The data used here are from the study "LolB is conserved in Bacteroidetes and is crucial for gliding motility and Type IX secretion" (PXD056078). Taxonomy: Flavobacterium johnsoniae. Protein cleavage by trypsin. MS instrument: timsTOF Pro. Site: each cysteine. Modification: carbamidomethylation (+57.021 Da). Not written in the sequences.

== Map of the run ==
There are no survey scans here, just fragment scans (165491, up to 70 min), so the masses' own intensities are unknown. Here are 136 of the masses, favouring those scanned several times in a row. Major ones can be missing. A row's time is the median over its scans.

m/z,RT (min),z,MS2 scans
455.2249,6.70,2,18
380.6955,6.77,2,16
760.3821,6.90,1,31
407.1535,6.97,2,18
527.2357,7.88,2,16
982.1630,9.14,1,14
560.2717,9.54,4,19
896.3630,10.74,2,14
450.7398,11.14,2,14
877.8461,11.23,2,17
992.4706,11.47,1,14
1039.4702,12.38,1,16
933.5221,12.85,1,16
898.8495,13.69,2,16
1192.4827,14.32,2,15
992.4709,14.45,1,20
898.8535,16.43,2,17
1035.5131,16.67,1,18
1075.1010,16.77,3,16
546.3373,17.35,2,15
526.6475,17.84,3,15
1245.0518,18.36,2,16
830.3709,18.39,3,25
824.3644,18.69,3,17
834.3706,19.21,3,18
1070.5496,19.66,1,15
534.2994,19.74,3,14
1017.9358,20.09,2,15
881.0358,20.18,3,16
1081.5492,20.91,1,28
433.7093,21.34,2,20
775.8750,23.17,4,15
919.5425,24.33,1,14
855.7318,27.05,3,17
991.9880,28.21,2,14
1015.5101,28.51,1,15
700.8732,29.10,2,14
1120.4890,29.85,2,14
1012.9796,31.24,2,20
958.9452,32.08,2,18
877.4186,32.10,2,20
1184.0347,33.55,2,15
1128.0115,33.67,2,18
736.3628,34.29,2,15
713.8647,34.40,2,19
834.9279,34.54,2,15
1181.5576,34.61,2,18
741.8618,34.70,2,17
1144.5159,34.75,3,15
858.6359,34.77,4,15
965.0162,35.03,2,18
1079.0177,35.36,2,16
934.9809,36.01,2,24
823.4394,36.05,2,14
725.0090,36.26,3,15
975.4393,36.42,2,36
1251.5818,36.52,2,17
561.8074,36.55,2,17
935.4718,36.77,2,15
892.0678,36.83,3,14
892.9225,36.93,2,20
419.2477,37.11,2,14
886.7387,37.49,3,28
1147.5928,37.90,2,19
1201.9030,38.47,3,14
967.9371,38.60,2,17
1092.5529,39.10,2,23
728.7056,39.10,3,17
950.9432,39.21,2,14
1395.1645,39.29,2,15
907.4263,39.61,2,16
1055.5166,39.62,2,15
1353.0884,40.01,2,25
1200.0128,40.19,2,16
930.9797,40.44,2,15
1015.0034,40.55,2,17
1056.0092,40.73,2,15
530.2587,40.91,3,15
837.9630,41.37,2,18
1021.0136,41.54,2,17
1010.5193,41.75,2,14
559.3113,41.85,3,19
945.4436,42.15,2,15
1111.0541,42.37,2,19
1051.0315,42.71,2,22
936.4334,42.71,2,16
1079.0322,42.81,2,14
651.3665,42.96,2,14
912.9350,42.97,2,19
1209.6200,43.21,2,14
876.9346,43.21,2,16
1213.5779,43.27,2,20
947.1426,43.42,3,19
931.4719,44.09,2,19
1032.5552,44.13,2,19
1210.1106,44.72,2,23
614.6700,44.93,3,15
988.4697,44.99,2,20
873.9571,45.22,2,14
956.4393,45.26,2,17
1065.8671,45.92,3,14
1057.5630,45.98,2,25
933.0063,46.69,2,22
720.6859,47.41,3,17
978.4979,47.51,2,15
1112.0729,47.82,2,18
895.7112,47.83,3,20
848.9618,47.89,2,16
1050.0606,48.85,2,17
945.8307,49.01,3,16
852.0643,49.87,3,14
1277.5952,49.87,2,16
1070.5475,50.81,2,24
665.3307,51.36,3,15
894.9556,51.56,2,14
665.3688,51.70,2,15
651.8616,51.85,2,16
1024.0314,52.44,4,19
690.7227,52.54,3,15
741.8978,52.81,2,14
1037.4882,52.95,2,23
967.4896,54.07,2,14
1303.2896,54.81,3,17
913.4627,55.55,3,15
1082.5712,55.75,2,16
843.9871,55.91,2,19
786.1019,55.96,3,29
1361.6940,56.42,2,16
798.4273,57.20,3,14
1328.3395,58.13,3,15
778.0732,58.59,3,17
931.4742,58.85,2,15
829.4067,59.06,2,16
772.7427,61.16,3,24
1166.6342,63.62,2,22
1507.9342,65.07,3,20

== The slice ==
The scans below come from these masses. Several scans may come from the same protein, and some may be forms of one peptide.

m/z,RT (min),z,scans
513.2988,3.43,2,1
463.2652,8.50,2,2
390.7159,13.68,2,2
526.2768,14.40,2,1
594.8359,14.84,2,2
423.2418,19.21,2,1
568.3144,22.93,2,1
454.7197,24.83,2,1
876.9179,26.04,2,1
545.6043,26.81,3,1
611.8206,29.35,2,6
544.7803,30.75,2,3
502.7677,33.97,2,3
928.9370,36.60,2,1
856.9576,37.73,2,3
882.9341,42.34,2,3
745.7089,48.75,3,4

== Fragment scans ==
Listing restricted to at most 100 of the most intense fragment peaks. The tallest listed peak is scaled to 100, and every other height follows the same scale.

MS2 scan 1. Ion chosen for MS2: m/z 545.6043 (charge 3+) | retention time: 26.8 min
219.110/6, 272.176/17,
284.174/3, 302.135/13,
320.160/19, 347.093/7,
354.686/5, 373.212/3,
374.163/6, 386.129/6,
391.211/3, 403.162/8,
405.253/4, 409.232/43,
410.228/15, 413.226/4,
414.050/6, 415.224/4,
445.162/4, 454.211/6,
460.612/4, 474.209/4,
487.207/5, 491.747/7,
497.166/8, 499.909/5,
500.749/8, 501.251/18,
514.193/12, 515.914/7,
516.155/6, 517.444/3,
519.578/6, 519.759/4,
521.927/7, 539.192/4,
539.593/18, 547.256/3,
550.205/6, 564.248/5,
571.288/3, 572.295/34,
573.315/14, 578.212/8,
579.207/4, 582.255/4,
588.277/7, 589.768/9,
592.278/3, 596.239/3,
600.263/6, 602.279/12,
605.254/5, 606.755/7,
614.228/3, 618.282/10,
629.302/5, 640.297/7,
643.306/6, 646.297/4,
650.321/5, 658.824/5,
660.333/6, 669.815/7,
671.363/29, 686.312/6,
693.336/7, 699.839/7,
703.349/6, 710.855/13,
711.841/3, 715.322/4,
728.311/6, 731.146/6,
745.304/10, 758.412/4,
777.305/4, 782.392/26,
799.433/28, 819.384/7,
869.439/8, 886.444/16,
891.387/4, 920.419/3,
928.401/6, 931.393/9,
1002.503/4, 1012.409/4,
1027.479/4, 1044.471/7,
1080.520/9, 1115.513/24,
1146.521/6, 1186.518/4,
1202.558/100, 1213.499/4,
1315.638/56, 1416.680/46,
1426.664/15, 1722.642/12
Best hit: AFTISDNSQVYHPR (0.99)
Protein: DUF541 domain-containing protein (SAMN05444388_11433, A0A1M6XYU0)
Peaks accounted for: 219.11 = b2, 272.18 = y2, 320.16 = b3, 409.23 = y3, 491.75 = y8-H2O^2+, 500.75 = y8^2+, 521.93 = y13^3+, 539.59 = p-H2O^3+, 572.30 = y4, 671.36 = y5, 699.84 = y12-H2O^2+, 782.39 = y13^2+, 799.43 = y6, 869.44 = y7-NH3, 886.44 = y7, 1115.51 = y9, 1202.56 = y10, 1315.64 = y11, 1416.68 = y12

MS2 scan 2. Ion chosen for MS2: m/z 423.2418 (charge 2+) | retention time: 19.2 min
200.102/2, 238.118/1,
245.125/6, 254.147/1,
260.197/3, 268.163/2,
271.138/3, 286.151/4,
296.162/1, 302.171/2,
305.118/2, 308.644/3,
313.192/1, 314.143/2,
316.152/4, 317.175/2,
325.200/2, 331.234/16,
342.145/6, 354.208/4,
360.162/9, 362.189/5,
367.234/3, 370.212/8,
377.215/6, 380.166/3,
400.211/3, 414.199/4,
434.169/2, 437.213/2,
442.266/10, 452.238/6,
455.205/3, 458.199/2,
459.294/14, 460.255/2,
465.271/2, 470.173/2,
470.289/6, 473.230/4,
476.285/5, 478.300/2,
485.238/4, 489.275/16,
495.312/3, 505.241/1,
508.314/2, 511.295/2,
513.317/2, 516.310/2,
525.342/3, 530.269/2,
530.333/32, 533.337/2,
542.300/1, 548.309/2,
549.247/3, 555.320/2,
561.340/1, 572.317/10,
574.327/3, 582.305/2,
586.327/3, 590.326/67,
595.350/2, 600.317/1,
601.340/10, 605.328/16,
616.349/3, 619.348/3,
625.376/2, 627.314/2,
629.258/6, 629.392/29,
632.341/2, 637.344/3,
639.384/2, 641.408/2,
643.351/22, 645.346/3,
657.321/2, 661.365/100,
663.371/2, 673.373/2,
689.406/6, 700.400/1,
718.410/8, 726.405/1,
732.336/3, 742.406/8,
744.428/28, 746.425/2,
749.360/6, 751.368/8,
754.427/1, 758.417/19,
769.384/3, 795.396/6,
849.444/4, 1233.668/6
Best hit: TDVAQALK (0.99)
Protein: VWFA domain-containing protein (SAMN05444388_10998, A0A1M5S2Z8)
Peaks accounted for: 260.20 = y2, 316.15 = b3, 331.23 = y3, 370.21 = int VAQA, 414.20 = int DVAQ, 442.27 = y4-NH3, 459.29 = y4, 530.33 = y5, 629.39 = y6, 726.41 = y7-H2O, 744.43 = y7

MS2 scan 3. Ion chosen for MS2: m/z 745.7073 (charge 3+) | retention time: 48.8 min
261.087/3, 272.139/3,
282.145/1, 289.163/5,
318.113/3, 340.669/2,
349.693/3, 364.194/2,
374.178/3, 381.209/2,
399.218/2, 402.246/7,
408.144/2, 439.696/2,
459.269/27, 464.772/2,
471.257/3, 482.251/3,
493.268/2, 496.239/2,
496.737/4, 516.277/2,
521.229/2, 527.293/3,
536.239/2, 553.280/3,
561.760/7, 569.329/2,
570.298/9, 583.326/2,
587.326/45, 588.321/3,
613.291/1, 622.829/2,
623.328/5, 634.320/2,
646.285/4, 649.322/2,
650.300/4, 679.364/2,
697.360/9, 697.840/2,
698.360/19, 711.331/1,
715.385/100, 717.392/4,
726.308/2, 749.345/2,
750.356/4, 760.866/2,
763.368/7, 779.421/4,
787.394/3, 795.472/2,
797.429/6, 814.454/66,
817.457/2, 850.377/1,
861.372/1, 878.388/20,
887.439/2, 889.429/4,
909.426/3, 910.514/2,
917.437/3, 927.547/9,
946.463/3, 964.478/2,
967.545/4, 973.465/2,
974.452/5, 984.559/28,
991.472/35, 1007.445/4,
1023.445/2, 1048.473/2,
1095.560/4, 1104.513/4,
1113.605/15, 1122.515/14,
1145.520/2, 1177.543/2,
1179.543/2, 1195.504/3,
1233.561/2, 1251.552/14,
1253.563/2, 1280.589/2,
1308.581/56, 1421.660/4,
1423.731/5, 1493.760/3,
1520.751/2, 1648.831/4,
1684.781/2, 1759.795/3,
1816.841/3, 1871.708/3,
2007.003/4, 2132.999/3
Best hit: DLNKYDELMEGLVQQGINR (0.99)
Protein: DUF541 domain-containing protein (SAMN05444388_11433, A0A1M6XYU0)
Peaks accounted for: 272.14 = y2-NH3, 289.16 = y2, 318.11 = int MEG, 399.22 = y7-NH3^2+, 402.25 = y3, 439.70 = b7^2+, 459.27 = y4, 471.26 = b4, 496.24 = b8^2+, 536.24 = int KYDE, 561.76 = b9^2+, 570.30 = y5-NH3, 587.33 = y5, 622.83 = y11^2+, 634.32 = b5, 646.29 = b11-NH3^2+, 679.36 = y12^2+, 698.36 = y6-NH3, 711.33 = b12^2+, 715.39 = y6, 749.35 = b6, 760.87 = b13^2+, 797.43 = y7-NH3, 814.45 = y7, 861.37 = b7-NH3, 878.39 = b7, 910.51 = y8-NH3, 917.44 = b16^2+, 927.55 = y8, 967.55 = y9-NH3, 973.47 = b8-H2O, 974.45 = b8-NH3, 984.56 = y9, 991.47 = b8, 1104.51 = b9-H2O, 1113.61 = y10, 1122.52 = b9, 1233.56 = b10-H2O, 1251.55 = b10, 1280.59 = a11, 1308.58 = b11, 1421.66 = b12, 1520.75 = b13, 1816.84 = b16-NH3, 2007.00 = y17

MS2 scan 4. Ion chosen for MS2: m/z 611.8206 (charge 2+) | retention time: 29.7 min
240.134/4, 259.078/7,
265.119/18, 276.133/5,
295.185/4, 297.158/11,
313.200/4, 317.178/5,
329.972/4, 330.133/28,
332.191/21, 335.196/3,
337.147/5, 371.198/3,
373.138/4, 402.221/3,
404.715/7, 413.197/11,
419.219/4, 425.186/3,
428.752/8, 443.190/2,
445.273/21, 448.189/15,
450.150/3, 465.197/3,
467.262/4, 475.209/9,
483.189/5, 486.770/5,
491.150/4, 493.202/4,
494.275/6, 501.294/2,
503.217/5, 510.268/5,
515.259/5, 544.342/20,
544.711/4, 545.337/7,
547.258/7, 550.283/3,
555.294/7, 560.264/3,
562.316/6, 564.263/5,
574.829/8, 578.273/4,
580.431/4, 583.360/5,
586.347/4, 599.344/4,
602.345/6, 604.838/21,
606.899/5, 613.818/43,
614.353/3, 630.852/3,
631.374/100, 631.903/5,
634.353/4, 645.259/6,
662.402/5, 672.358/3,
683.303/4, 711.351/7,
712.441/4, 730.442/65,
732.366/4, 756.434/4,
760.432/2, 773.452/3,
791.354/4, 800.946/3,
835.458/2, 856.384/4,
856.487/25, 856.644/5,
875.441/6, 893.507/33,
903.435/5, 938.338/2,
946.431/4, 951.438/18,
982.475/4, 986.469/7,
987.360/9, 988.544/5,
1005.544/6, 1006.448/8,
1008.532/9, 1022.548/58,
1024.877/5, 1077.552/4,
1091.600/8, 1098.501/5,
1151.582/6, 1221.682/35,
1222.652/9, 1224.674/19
Best hit: AEEYVSVLGQK (0.99)
Protein: DUF541 domain-containing protein (SAMN05444388_11433, A0A1M6XYU0)
Peaks accounted for: 330.13 = b3, 332.19 = y3, 445.27 = y4, 544.34 = y5, 614.35 = y6-NH3, 631.37 = y6, 712.44 = y7-H2O, 730.44 = y7, 893.51 = y8, 1022.55 = y9, 1151.58 = y10

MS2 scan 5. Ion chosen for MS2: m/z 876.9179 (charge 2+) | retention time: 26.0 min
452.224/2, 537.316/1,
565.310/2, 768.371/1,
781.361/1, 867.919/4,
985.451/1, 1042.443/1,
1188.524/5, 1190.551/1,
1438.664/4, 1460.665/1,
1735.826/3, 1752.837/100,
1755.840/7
Best hit: LSNHIFSGEYHSSFK (0.90)
Protein: VWFA domain-containing protein (SAMN05444388_10998, A0A1M5S2Z8)
Peaks accounted for: 452.22 = b4, 537.32 = a5, 565.31 = b5, 768.37 = y6, 867.92 = p-H2O^2+, 1188.52 = y10, 1438.66 = y12, 1752.84 = p

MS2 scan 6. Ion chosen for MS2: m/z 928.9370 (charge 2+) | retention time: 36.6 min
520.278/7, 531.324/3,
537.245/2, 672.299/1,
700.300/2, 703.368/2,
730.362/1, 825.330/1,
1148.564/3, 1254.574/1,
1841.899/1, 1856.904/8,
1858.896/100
Best hit: YDDTTIDQNTGLPFEK (0.60)
Protein: Esterase (Fjoh_0827, A5FLR2), if the peptide is right
Peaks accounted for: 520.28 = y4, 1148.56 = y10

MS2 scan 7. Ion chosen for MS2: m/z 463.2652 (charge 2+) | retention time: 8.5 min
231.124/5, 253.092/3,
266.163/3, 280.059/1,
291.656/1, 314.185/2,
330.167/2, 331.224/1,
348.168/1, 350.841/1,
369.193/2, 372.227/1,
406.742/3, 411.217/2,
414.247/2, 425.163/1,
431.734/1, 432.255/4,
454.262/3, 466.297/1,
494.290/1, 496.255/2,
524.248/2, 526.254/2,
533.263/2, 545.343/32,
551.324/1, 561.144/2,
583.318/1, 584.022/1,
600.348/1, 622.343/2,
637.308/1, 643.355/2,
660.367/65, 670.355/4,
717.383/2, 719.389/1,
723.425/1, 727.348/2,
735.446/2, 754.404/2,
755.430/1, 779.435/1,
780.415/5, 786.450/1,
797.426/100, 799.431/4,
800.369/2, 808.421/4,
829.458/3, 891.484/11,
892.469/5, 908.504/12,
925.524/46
Best hit: KHDLTGVR (0.90)
Protein: VWFA domain-containing protein (SAMN05444388_10998, A0A1M5S2Z8)
Peaks accounted for: 253.09 = int HD, 266.16 = b2, 314.19 = y3-NH3, 330.17 = int DLT, 414.25 = y4-H2O, 432.26 = y4, 454.26 = p-H2O^2+, 545.34 = y5, 660.37 = y6, 797.43 = y7, 925.52 = p

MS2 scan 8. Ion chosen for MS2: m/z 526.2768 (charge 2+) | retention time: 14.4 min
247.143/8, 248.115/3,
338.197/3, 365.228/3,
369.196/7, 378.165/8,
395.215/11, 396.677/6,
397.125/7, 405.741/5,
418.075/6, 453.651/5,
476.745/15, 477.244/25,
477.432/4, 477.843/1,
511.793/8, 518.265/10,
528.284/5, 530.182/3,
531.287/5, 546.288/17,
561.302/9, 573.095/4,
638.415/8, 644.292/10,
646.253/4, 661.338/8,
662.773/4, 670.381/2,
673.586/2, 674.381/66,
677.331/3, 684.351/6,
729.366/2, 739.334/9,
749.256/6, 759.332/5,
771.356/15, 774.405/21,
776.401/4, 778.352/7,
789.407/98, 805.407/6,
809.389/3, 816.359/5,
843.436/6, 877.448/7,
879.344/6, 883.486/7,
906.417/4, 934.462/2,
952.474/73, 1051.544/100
Best hit: VYDIREEK (0.98)
Protein: VWFA domain-containing protein (SAMN05444388_10998, A0A1M5S2Z8)
Peaks accounted for: 378.17 = b3, 395.22 = y6^2+, 476.75 = y7^2+, 561.30 = y4, 674.38 = y5, 776.40 = b6, 789.41 = y6, 934.46 = y7-H2O, 952.47 = y7, 1051.54 = p

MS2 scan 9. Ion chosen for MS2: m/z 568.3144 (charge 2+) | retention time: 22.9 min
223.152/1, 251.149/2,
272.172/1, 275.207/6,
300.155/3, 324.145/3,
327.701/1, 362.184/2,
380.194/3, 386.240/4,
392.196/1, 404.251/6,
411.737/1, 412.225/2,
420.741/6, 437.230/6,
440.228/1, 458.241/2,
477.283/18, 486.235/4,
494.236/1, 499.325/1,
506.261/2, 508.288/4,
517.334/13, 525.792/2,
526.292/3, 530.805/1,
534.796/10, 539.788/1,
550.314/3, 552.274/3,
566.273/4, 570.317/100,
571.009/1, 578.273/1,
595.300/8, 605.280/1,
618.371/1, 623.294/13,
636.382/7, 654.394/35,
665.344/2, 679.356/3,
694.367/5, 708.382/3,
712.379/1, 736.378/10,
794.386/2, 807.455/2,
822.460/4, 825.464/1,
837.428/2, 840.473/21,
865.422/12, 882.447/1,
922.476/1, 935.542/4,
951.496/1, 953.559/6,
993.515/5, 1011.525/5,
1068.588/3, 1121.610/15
Best hit: IANNSLVNYK (0.35)
Protein: Esterase (Fjoh_0827, A5FLR2), if the peptide is right
Peaks accounted for: 506.26 = y4-NH3, 636.38 = y5, 951.50 = y8

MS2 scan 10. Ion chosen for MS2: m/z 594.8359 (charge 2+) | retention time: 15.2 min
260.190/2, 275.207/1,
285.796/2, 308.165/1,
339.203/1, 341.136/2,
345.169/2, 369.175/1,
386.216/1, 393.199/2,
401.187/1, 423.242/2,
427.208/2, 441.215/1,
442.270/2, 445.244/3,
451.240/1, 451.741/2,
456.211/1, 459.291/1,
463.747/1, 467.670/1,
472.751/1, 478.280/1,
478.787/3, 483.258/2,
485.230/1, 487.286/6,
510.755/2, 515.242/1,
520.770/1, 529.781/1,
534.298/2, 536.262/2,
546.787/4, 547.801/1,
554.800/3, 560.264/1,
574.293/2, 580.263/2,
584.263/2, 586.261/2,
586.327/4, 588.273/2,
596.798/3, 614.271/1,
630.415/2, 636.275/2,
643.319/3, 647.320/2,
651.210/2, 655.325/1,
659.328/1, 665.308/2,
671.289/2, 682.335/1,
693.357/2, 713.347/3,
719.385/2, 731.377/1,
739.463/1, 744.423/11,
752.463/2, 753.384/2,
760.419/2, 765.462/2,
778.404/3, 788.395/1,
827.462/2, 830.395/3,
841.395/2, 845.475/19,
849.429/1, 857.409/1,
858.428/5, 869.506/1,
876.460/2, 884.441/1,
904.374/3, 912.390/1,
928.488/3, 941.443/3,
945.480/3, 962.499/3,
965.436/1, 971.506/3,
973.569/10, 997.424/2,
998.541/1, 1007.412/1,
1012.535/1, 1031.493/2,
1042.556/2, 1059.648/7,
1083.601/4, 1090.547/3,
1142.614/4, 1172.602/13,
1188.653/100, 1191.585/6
Against scan 2, this peptide measures about 343.19 Da heavier. The peaks in common include that scan's y4 and y7. Moved by the same mass: that scan's b3 to 659.33 (b6 here).
Best hit: SQKTDVAQALK (0.99)
Protein: VWFA domain-containing protein (SAMN05444388_10998, A0A1M5S2Z8)
Peaks accounted for: 423.24 = y8^2+, 442.27 = y4-NH3, 445.24 = b4, 459.29 = y4, 478.28 = y9-H2O^2+, 487.29 = y9^2+, 560.26 = b5, 586.33 = p-NH3^2+, 659.33 = b6, 713.35 = b7-NH3, 744.42 = y7, 827.46 = y8-H2O, 841.40 = b8-NH3, 845.48 = y8, 858.43 = b8, 973.57 = y9, 1042.56 = b10, 1083.60 = y10-H2O, 1188.65 = p

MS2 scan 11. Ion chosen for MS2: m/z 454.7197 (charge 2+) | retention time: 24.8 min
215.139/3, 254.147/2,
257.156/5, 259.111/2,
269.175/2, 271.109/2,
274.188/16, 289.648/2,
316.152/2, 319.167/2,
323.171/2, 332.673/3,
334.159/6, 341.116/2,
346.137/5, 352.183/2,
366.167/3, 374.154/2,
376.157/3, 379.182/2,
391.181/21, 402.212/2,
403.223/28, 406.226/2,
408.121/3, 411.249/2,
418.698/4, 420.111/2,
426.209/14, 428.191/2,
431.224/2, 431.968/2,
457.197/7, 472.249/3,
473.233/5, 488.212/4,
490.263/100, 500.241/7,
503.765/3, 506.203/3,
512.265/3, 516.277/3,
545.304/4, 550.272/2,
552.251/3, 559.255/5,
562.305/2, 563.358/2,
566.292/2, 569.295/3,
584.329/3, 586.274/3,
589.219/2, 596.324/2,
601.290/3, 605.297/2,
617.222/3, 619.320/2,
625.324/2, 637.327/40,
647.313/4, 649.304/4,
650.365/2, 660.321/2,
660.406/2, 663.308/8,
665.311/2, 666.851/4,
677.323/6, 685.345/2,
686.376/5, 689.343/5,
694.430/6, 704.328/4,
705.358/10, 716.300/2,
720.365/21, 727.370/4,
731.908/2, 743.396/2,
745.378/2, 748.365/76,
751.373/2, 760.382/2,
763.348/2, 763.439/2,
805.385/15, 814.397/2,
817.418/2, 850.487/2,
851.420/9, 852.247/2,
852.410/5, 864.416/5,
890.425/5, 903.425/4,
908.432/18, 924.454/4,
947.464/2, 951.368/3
Best hit: GMT(-h2o)FSEVR (0.90)
Protein: VWFA domain-containing protein (SAMN05444388_10998, A0A1M5S2Z8)
Peaks accounted for: 257.16 = y2-NH3, 274.19 = y2, 316.15 = int SEV, 319.17 = y5^2+, 403.22 = y3, 426.21 = y7^2+, 472.25 = y4-H2O, 473.23 = y4-NH3, 490.26 = y4, 506.20 = b5, 619.32 = y5-H2O, 637.33 = y5, 716.30 = b7-H2O, 720.37 = y6, 851.42 = y7, 908.43 = p

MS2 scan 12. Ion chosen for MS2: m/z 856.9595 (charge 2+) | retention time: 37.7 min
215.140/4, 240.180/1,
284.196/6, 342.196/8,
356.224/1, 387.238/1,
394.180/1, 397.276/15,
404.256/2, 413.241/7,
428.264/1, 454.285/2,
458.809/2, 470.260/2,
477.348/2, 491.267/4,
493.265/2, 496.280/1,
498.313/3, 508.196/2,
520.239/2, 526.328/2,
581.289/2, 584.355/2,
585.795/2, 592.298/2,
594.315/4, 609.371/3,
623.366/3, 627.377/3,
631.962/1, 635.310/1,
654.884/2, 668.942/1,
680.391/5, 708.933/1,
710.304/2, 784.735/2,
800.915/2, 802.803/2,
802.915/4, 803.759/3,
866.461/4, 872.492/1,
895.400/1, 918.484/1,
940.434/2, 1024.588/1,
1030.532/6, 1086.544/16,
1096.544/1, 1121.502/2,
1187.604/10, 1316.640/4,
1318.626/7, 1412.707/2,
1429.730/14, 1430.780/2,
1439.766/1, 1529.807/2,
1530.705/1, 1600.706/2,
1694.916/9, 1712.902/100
Best hit: IAVLETGYADYLEKK (0.99)
Protein: Esterase (Fjoh_0827, A5FLR2)
Peaks accounted for: 284.20 = b3, 397.28 = b4, 404.26 = y3, 413.24 = int AVLE, 526.33 = b5, 585.80 = y10-NH3^2+, 609.37 = b6-H2O, 627.38 = b6, 680.39 = y5, 866.46 = y7, 918.48 = b9, 1086.54 = y9, 1187.60 = y10, 1316.64 = y11, 1412.71 = y12-NH3, 1429.73 = y12, 1712.90 = p

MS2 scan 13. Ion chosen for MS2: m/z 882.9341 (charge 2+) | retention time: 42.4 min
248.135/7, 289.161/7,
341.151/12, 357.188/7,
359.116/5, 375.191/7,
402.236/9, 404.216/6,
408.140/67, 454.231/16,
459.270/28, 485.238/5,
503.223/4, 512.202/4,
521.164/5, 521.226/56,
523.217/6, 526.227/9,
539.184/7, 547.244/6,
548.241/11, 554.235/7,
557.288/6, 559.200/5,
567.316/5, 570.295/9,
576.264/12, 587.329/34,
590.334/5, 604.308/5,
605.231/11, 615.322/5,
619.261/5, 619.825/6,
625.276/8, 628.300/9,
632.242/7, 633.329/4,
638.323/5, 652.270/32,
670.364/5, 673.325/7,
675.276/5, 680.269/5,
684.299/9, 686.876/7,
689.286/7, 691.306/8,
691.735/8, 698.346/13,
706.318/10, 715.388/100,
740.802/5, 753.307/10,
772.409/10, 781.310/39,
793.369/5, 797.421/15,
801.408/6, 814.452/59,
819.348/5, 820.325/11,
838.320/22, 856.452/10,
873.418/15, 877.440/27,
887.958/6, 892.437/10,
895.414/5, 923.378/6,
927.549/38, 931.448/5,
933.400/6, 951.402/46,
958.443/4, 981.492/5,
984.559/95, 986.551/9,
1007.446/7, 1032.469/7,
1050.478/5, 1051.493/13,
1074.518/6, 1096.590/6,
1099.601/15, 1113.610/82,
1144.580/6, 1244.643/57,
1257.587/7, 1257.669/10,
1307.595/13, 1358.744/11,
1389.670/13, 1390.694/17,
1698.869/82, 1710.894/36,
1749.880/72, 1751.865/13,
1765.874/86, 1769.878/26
Compared with scan 3, the neutral mass is about 470.25 Da lighter. Recurring here: that scan's y2, y4, y5, y6, y7, y8, y9 and y10. Moved by the same mass: scan 3's b7 to 408.14 (b3 here), b8 to 521.23 (b4 here), b9 to 652.27 (b5 here), b10 to 781.31 (b6 here), b11 to 838.32 (b7 here).
Best hit: YDELMEGLVQQGINR (0.99)
Protein: DUF541 domain-containing protein (SAMN05444388_11433, A0A1M6XYU0)
Peaks accounted for: 289.16 = y2, 408.14 = b3, 459.27 = y4, 503.22 = b4-H2O, 521.23 = b4, 570.30 = y5-NH3, 587.33 = y5, 652.27 = b5, 670.36 = y12-H2O^2+, 698.35 = y6-NH3, 715.39 = y6, 781.31 = b6, 797.42 = y7-NH3, 801.41 = y14^2+, 814.45 = y7, 820.33 = b7-H2O, 838.32 = b7, 927.55 = y8, 933.40 = b8-H2O, 951.40 = b8, 984.56 = y9, 1032.47 = b9-H2O, 1050.48 = b9, 1096.59 = y10-NH3, 1113.61 = y10, 1244.64 = y11

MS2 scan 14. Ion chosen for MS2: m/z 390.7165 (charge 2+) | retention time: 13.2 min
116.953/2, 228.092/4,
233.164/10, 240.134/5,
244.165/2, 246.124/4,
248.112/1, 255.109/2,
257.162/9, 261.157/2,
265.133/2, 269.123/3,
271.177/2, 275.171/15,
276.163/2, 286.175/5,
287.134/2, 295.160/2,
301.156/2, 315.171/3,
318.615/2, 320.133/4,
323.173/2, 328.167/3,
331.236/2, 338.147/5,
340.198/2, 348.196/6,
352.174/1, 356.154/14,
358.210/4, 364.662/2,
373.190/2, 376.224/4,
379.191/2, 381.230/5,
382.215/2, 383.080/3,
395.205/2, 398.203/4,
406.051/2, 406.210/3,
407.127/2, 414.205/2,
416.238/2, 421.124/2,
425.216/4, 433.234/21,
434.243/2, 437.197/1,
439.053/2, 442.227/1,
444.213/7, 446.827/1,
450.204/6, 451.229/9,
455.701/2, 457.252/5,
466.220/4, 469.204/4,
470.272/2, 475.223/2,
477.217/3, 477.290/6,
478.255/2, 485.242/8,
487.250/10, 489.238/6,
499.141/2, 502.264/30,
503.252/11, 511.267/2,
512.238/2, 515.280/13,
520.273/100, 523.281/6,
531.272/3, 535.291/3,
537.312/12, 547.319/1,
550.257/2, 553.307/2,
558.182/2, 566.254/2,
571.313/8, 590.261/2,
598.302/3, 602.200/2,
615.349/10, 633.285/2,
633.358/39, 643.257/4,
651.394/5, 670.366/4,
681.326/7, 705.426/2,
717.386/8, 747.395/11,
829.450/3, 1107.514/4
Best hit: FLSGTQK (0.98)
Protein: VWFA domain-containing protein (SAMN05444388_10998, A0A1M5S2Z8)
Peaks accounted for: 233.16 = a2, 257.16 = y2-H2O, 261.16 = b2, 269.12 = int GTQ-H2O, 275.17 = y2, 287.13 = int GTQ, 348.20 = b3, 358.21 = y3-H2O, 376.22 = y3, 433.23 = y4, 502.26 = y5-H2O, 503.25 = y5-NH3, 520.27 = y5, 615.35 = y6-H2O, 633.36 = y6

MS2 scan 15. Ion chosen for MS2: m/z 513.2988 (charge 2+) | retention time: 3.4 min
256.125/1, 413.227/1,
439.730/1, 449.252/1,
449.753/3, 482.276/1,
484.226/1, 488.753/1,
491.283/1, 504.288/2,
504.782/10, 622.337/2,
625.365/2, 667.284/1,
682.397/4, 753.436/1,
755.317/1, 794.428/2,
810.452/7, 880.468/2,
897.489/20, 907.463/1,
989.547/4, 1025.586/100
Best hit: KSGAGIVHTR (0.99)
Protein: VWFA domain-containing protein (SAMN05444388_10998, A0A1M5S2Z8)
Peaks accounted for: 256.13 = b3-NH3, 413.23 = y3, 449.25 = y9^2+, 504.29 = p-H2O^2+, 504.78 = p-NH3^2+, 682.40 = y6, 753.44 = y7, 810.45 = y8, 880.47 = y9-NH3, 897.49 = y9, 1025.59 = p

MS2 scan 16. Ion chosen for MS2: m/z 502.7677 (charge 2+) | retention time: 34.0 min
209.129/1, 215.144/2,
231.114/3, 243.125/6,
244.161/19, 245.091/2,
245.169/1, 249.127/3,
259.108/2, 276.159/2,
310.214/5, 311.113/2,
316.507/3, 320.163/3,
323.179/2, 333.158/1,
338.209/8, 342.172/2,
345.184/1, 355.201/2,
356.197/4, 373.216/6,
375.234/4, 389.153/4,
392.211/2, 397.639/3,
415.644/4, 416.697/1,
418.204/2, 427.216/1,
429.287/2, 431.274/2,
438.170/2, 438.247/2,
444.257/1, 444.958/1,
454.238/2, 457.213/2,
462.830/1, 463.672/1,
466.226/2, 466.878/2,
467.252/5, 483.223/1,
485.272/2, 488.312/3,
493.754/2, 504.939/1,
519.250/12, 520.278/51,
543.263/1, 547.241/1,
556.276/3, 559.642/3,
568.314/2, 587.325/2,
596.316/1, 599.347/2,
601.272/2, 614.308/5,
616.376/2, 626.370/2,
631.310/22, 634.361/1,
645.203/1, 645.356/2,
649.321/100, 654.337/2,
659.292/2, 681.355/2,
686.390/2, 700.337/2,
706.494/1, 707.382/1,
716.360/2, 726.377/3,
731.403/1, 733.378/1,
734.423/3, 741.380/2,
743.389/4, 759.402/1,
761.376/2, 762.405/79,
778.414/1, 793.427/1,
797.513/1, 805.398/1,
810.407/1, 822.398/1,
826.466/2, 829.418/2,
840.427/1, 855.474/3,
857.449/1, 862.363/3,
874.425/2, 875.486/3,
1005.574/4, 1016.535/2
Best hit: ELIEFEPK (0.98)
Protein: VWFA domain-containing protein (SAMN05444388_10998, A0A1M5S2Z8)
Peaks accounted for: 244.16 = y2, 338.21 = b3-H2O, 355.20 = y3-H2O, 438.25 = y7^2+, 467.25 = b4-H2O, 519.25 = int IEFE, 520.28 = y4, 614.31 = b5-H2O, 631.31 = y5-H2O, 649.32 = y5, 733.38 = a6, 761.38 = b6, 762.41 = y6, 840.43 = b7-H2O, 875.49 = y7

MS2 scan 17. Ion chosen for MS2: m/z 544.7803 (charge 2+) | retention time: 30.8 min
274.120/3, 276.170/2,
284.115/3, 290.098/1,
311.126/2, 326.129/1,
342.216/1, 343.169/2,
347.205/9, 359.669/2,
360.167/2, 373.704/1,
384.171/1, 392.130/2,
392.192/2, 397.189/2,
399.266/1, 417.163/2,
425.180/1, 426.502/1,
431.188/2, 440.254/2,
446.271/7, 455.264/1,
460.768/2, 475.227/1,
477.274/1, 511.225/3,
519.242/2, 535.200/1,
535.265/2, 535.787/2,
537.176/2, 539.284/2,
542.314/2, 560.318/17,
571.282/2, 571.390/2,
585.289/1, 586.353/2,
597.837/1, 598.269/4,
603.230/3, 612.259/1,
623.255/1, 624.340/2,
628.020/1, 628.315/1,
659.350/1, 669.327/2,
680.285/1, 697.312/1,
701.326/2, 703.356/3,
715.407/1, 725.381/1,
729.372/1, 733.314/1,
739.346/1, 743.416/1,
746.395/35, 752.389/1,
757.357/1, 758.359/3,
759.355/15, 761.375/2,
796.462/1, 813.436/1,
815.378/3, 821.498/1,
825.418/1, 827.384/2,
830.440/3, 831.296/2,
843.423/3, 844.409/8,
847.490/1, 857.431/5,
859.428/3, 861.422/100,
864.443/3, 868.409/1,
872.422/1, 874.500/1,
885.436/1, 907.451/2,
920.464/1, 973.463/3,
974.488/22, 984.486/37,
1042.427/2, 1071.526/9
Best hit: NIDWNVTAR (0.99)
Protein: VWFA domain-containing protein (SAMN05444388_10998, A0A1M5S2Z8)
Peaks accounted for: 326.13 = b3-NH3, 347.21 = y3, 373.70 = y6^2+, 446.27 = y4, 511.23 = b4-H2O, 542.31 = y5-H2O, 560.32 = y5, 729.37 = y6-NH3, 746.40 = y6, 843.42 = y7-H2O, 844.41 = y7-NH3, 861.42 = y7, 974.49 = y8

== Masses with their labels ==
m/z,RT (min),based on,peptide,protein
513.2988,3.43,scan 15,KSGAGIVHTR,VWFA domain-containing protein (A0A1M5S2Z8)
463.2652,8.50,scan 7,KHDLTGVR,VWFA domain-containing protein (A0A1M5S2Z8)
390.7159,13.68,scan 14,FLSGTQK,VWFA domain-containing protein (A0A1M5S2Z8)
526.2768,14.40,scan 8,VYDIREEK,VWFA domain-containing protein (A0A1M5S2Z8)
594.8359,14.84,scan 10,SQKTDVAQALK,VWFA domain-containing protein (A0A1M5S2Z8)
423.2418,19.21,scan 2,TDVAQALK,VWFA domain-containing protein (A0A1M5S2Z8)
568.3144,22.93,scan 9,IANNSLVNYK (only a guess),"Esterase (A5FLR2), if the peptide is right"
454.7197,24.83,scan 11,GMT(-h2o)FSEVR,VWFA domain-containing protein (A0A1M5S2Z8)
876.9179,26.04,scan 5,LSNHIFSGEYHSSFK,VWFA domain-containing protein (A0A1M5S2Z8)
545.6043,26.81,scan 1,AFTISDNSQVYHPR,DUF541 domain-containing protein (A0A1M6XYU0)
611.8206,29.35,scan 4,AEEYVSVLGQK,DUF541 domain-containing protein (A0A1M6XYU0)
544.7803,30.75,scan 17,NIDWNVTAR,VWFA domain-containing protein (A0A1M5S2Z8)
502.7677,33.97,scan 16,ELIEFEPK,VWFA domain-containing protein (A0A1M5S2Z8)
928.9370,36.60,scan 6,YDDTTIDQNTGLPFEK (uncertain),"Esterase (A5FLR2), if the peptide is right"
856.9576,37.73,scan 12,IAVLETGYADYLEKK,Esterase (A5FLR2)
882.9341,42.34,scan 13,YDELMEGLVQQGINR,DUF541 domain-containing protein (A0A1M6XYU0)
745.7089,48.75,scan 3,DLNKYDELMEGLVQQGINR,DUF541 domain-containing protein (A0A1M6XYU0)

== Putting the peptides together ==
- Scans 1, 3, 4 and 13: 4 peptides of DUF541 domain-containing protein (SAMN05444388_11433, A0A1M6XYU0). These scans cover residues 115-133, 163-173 and 177-190 of its 229 residues.
- Scans 2, 5, 7, 8, 10, 11, 14, 15, 16 and 17: 10 peptides of VWFA domain-containing protein (SAMN05444388_10998, A0A1M5S2Z8). These scans cover residues 20-34, 37-44, 54-62, 148-173, 199-214 and 262-271 of its 287 residues.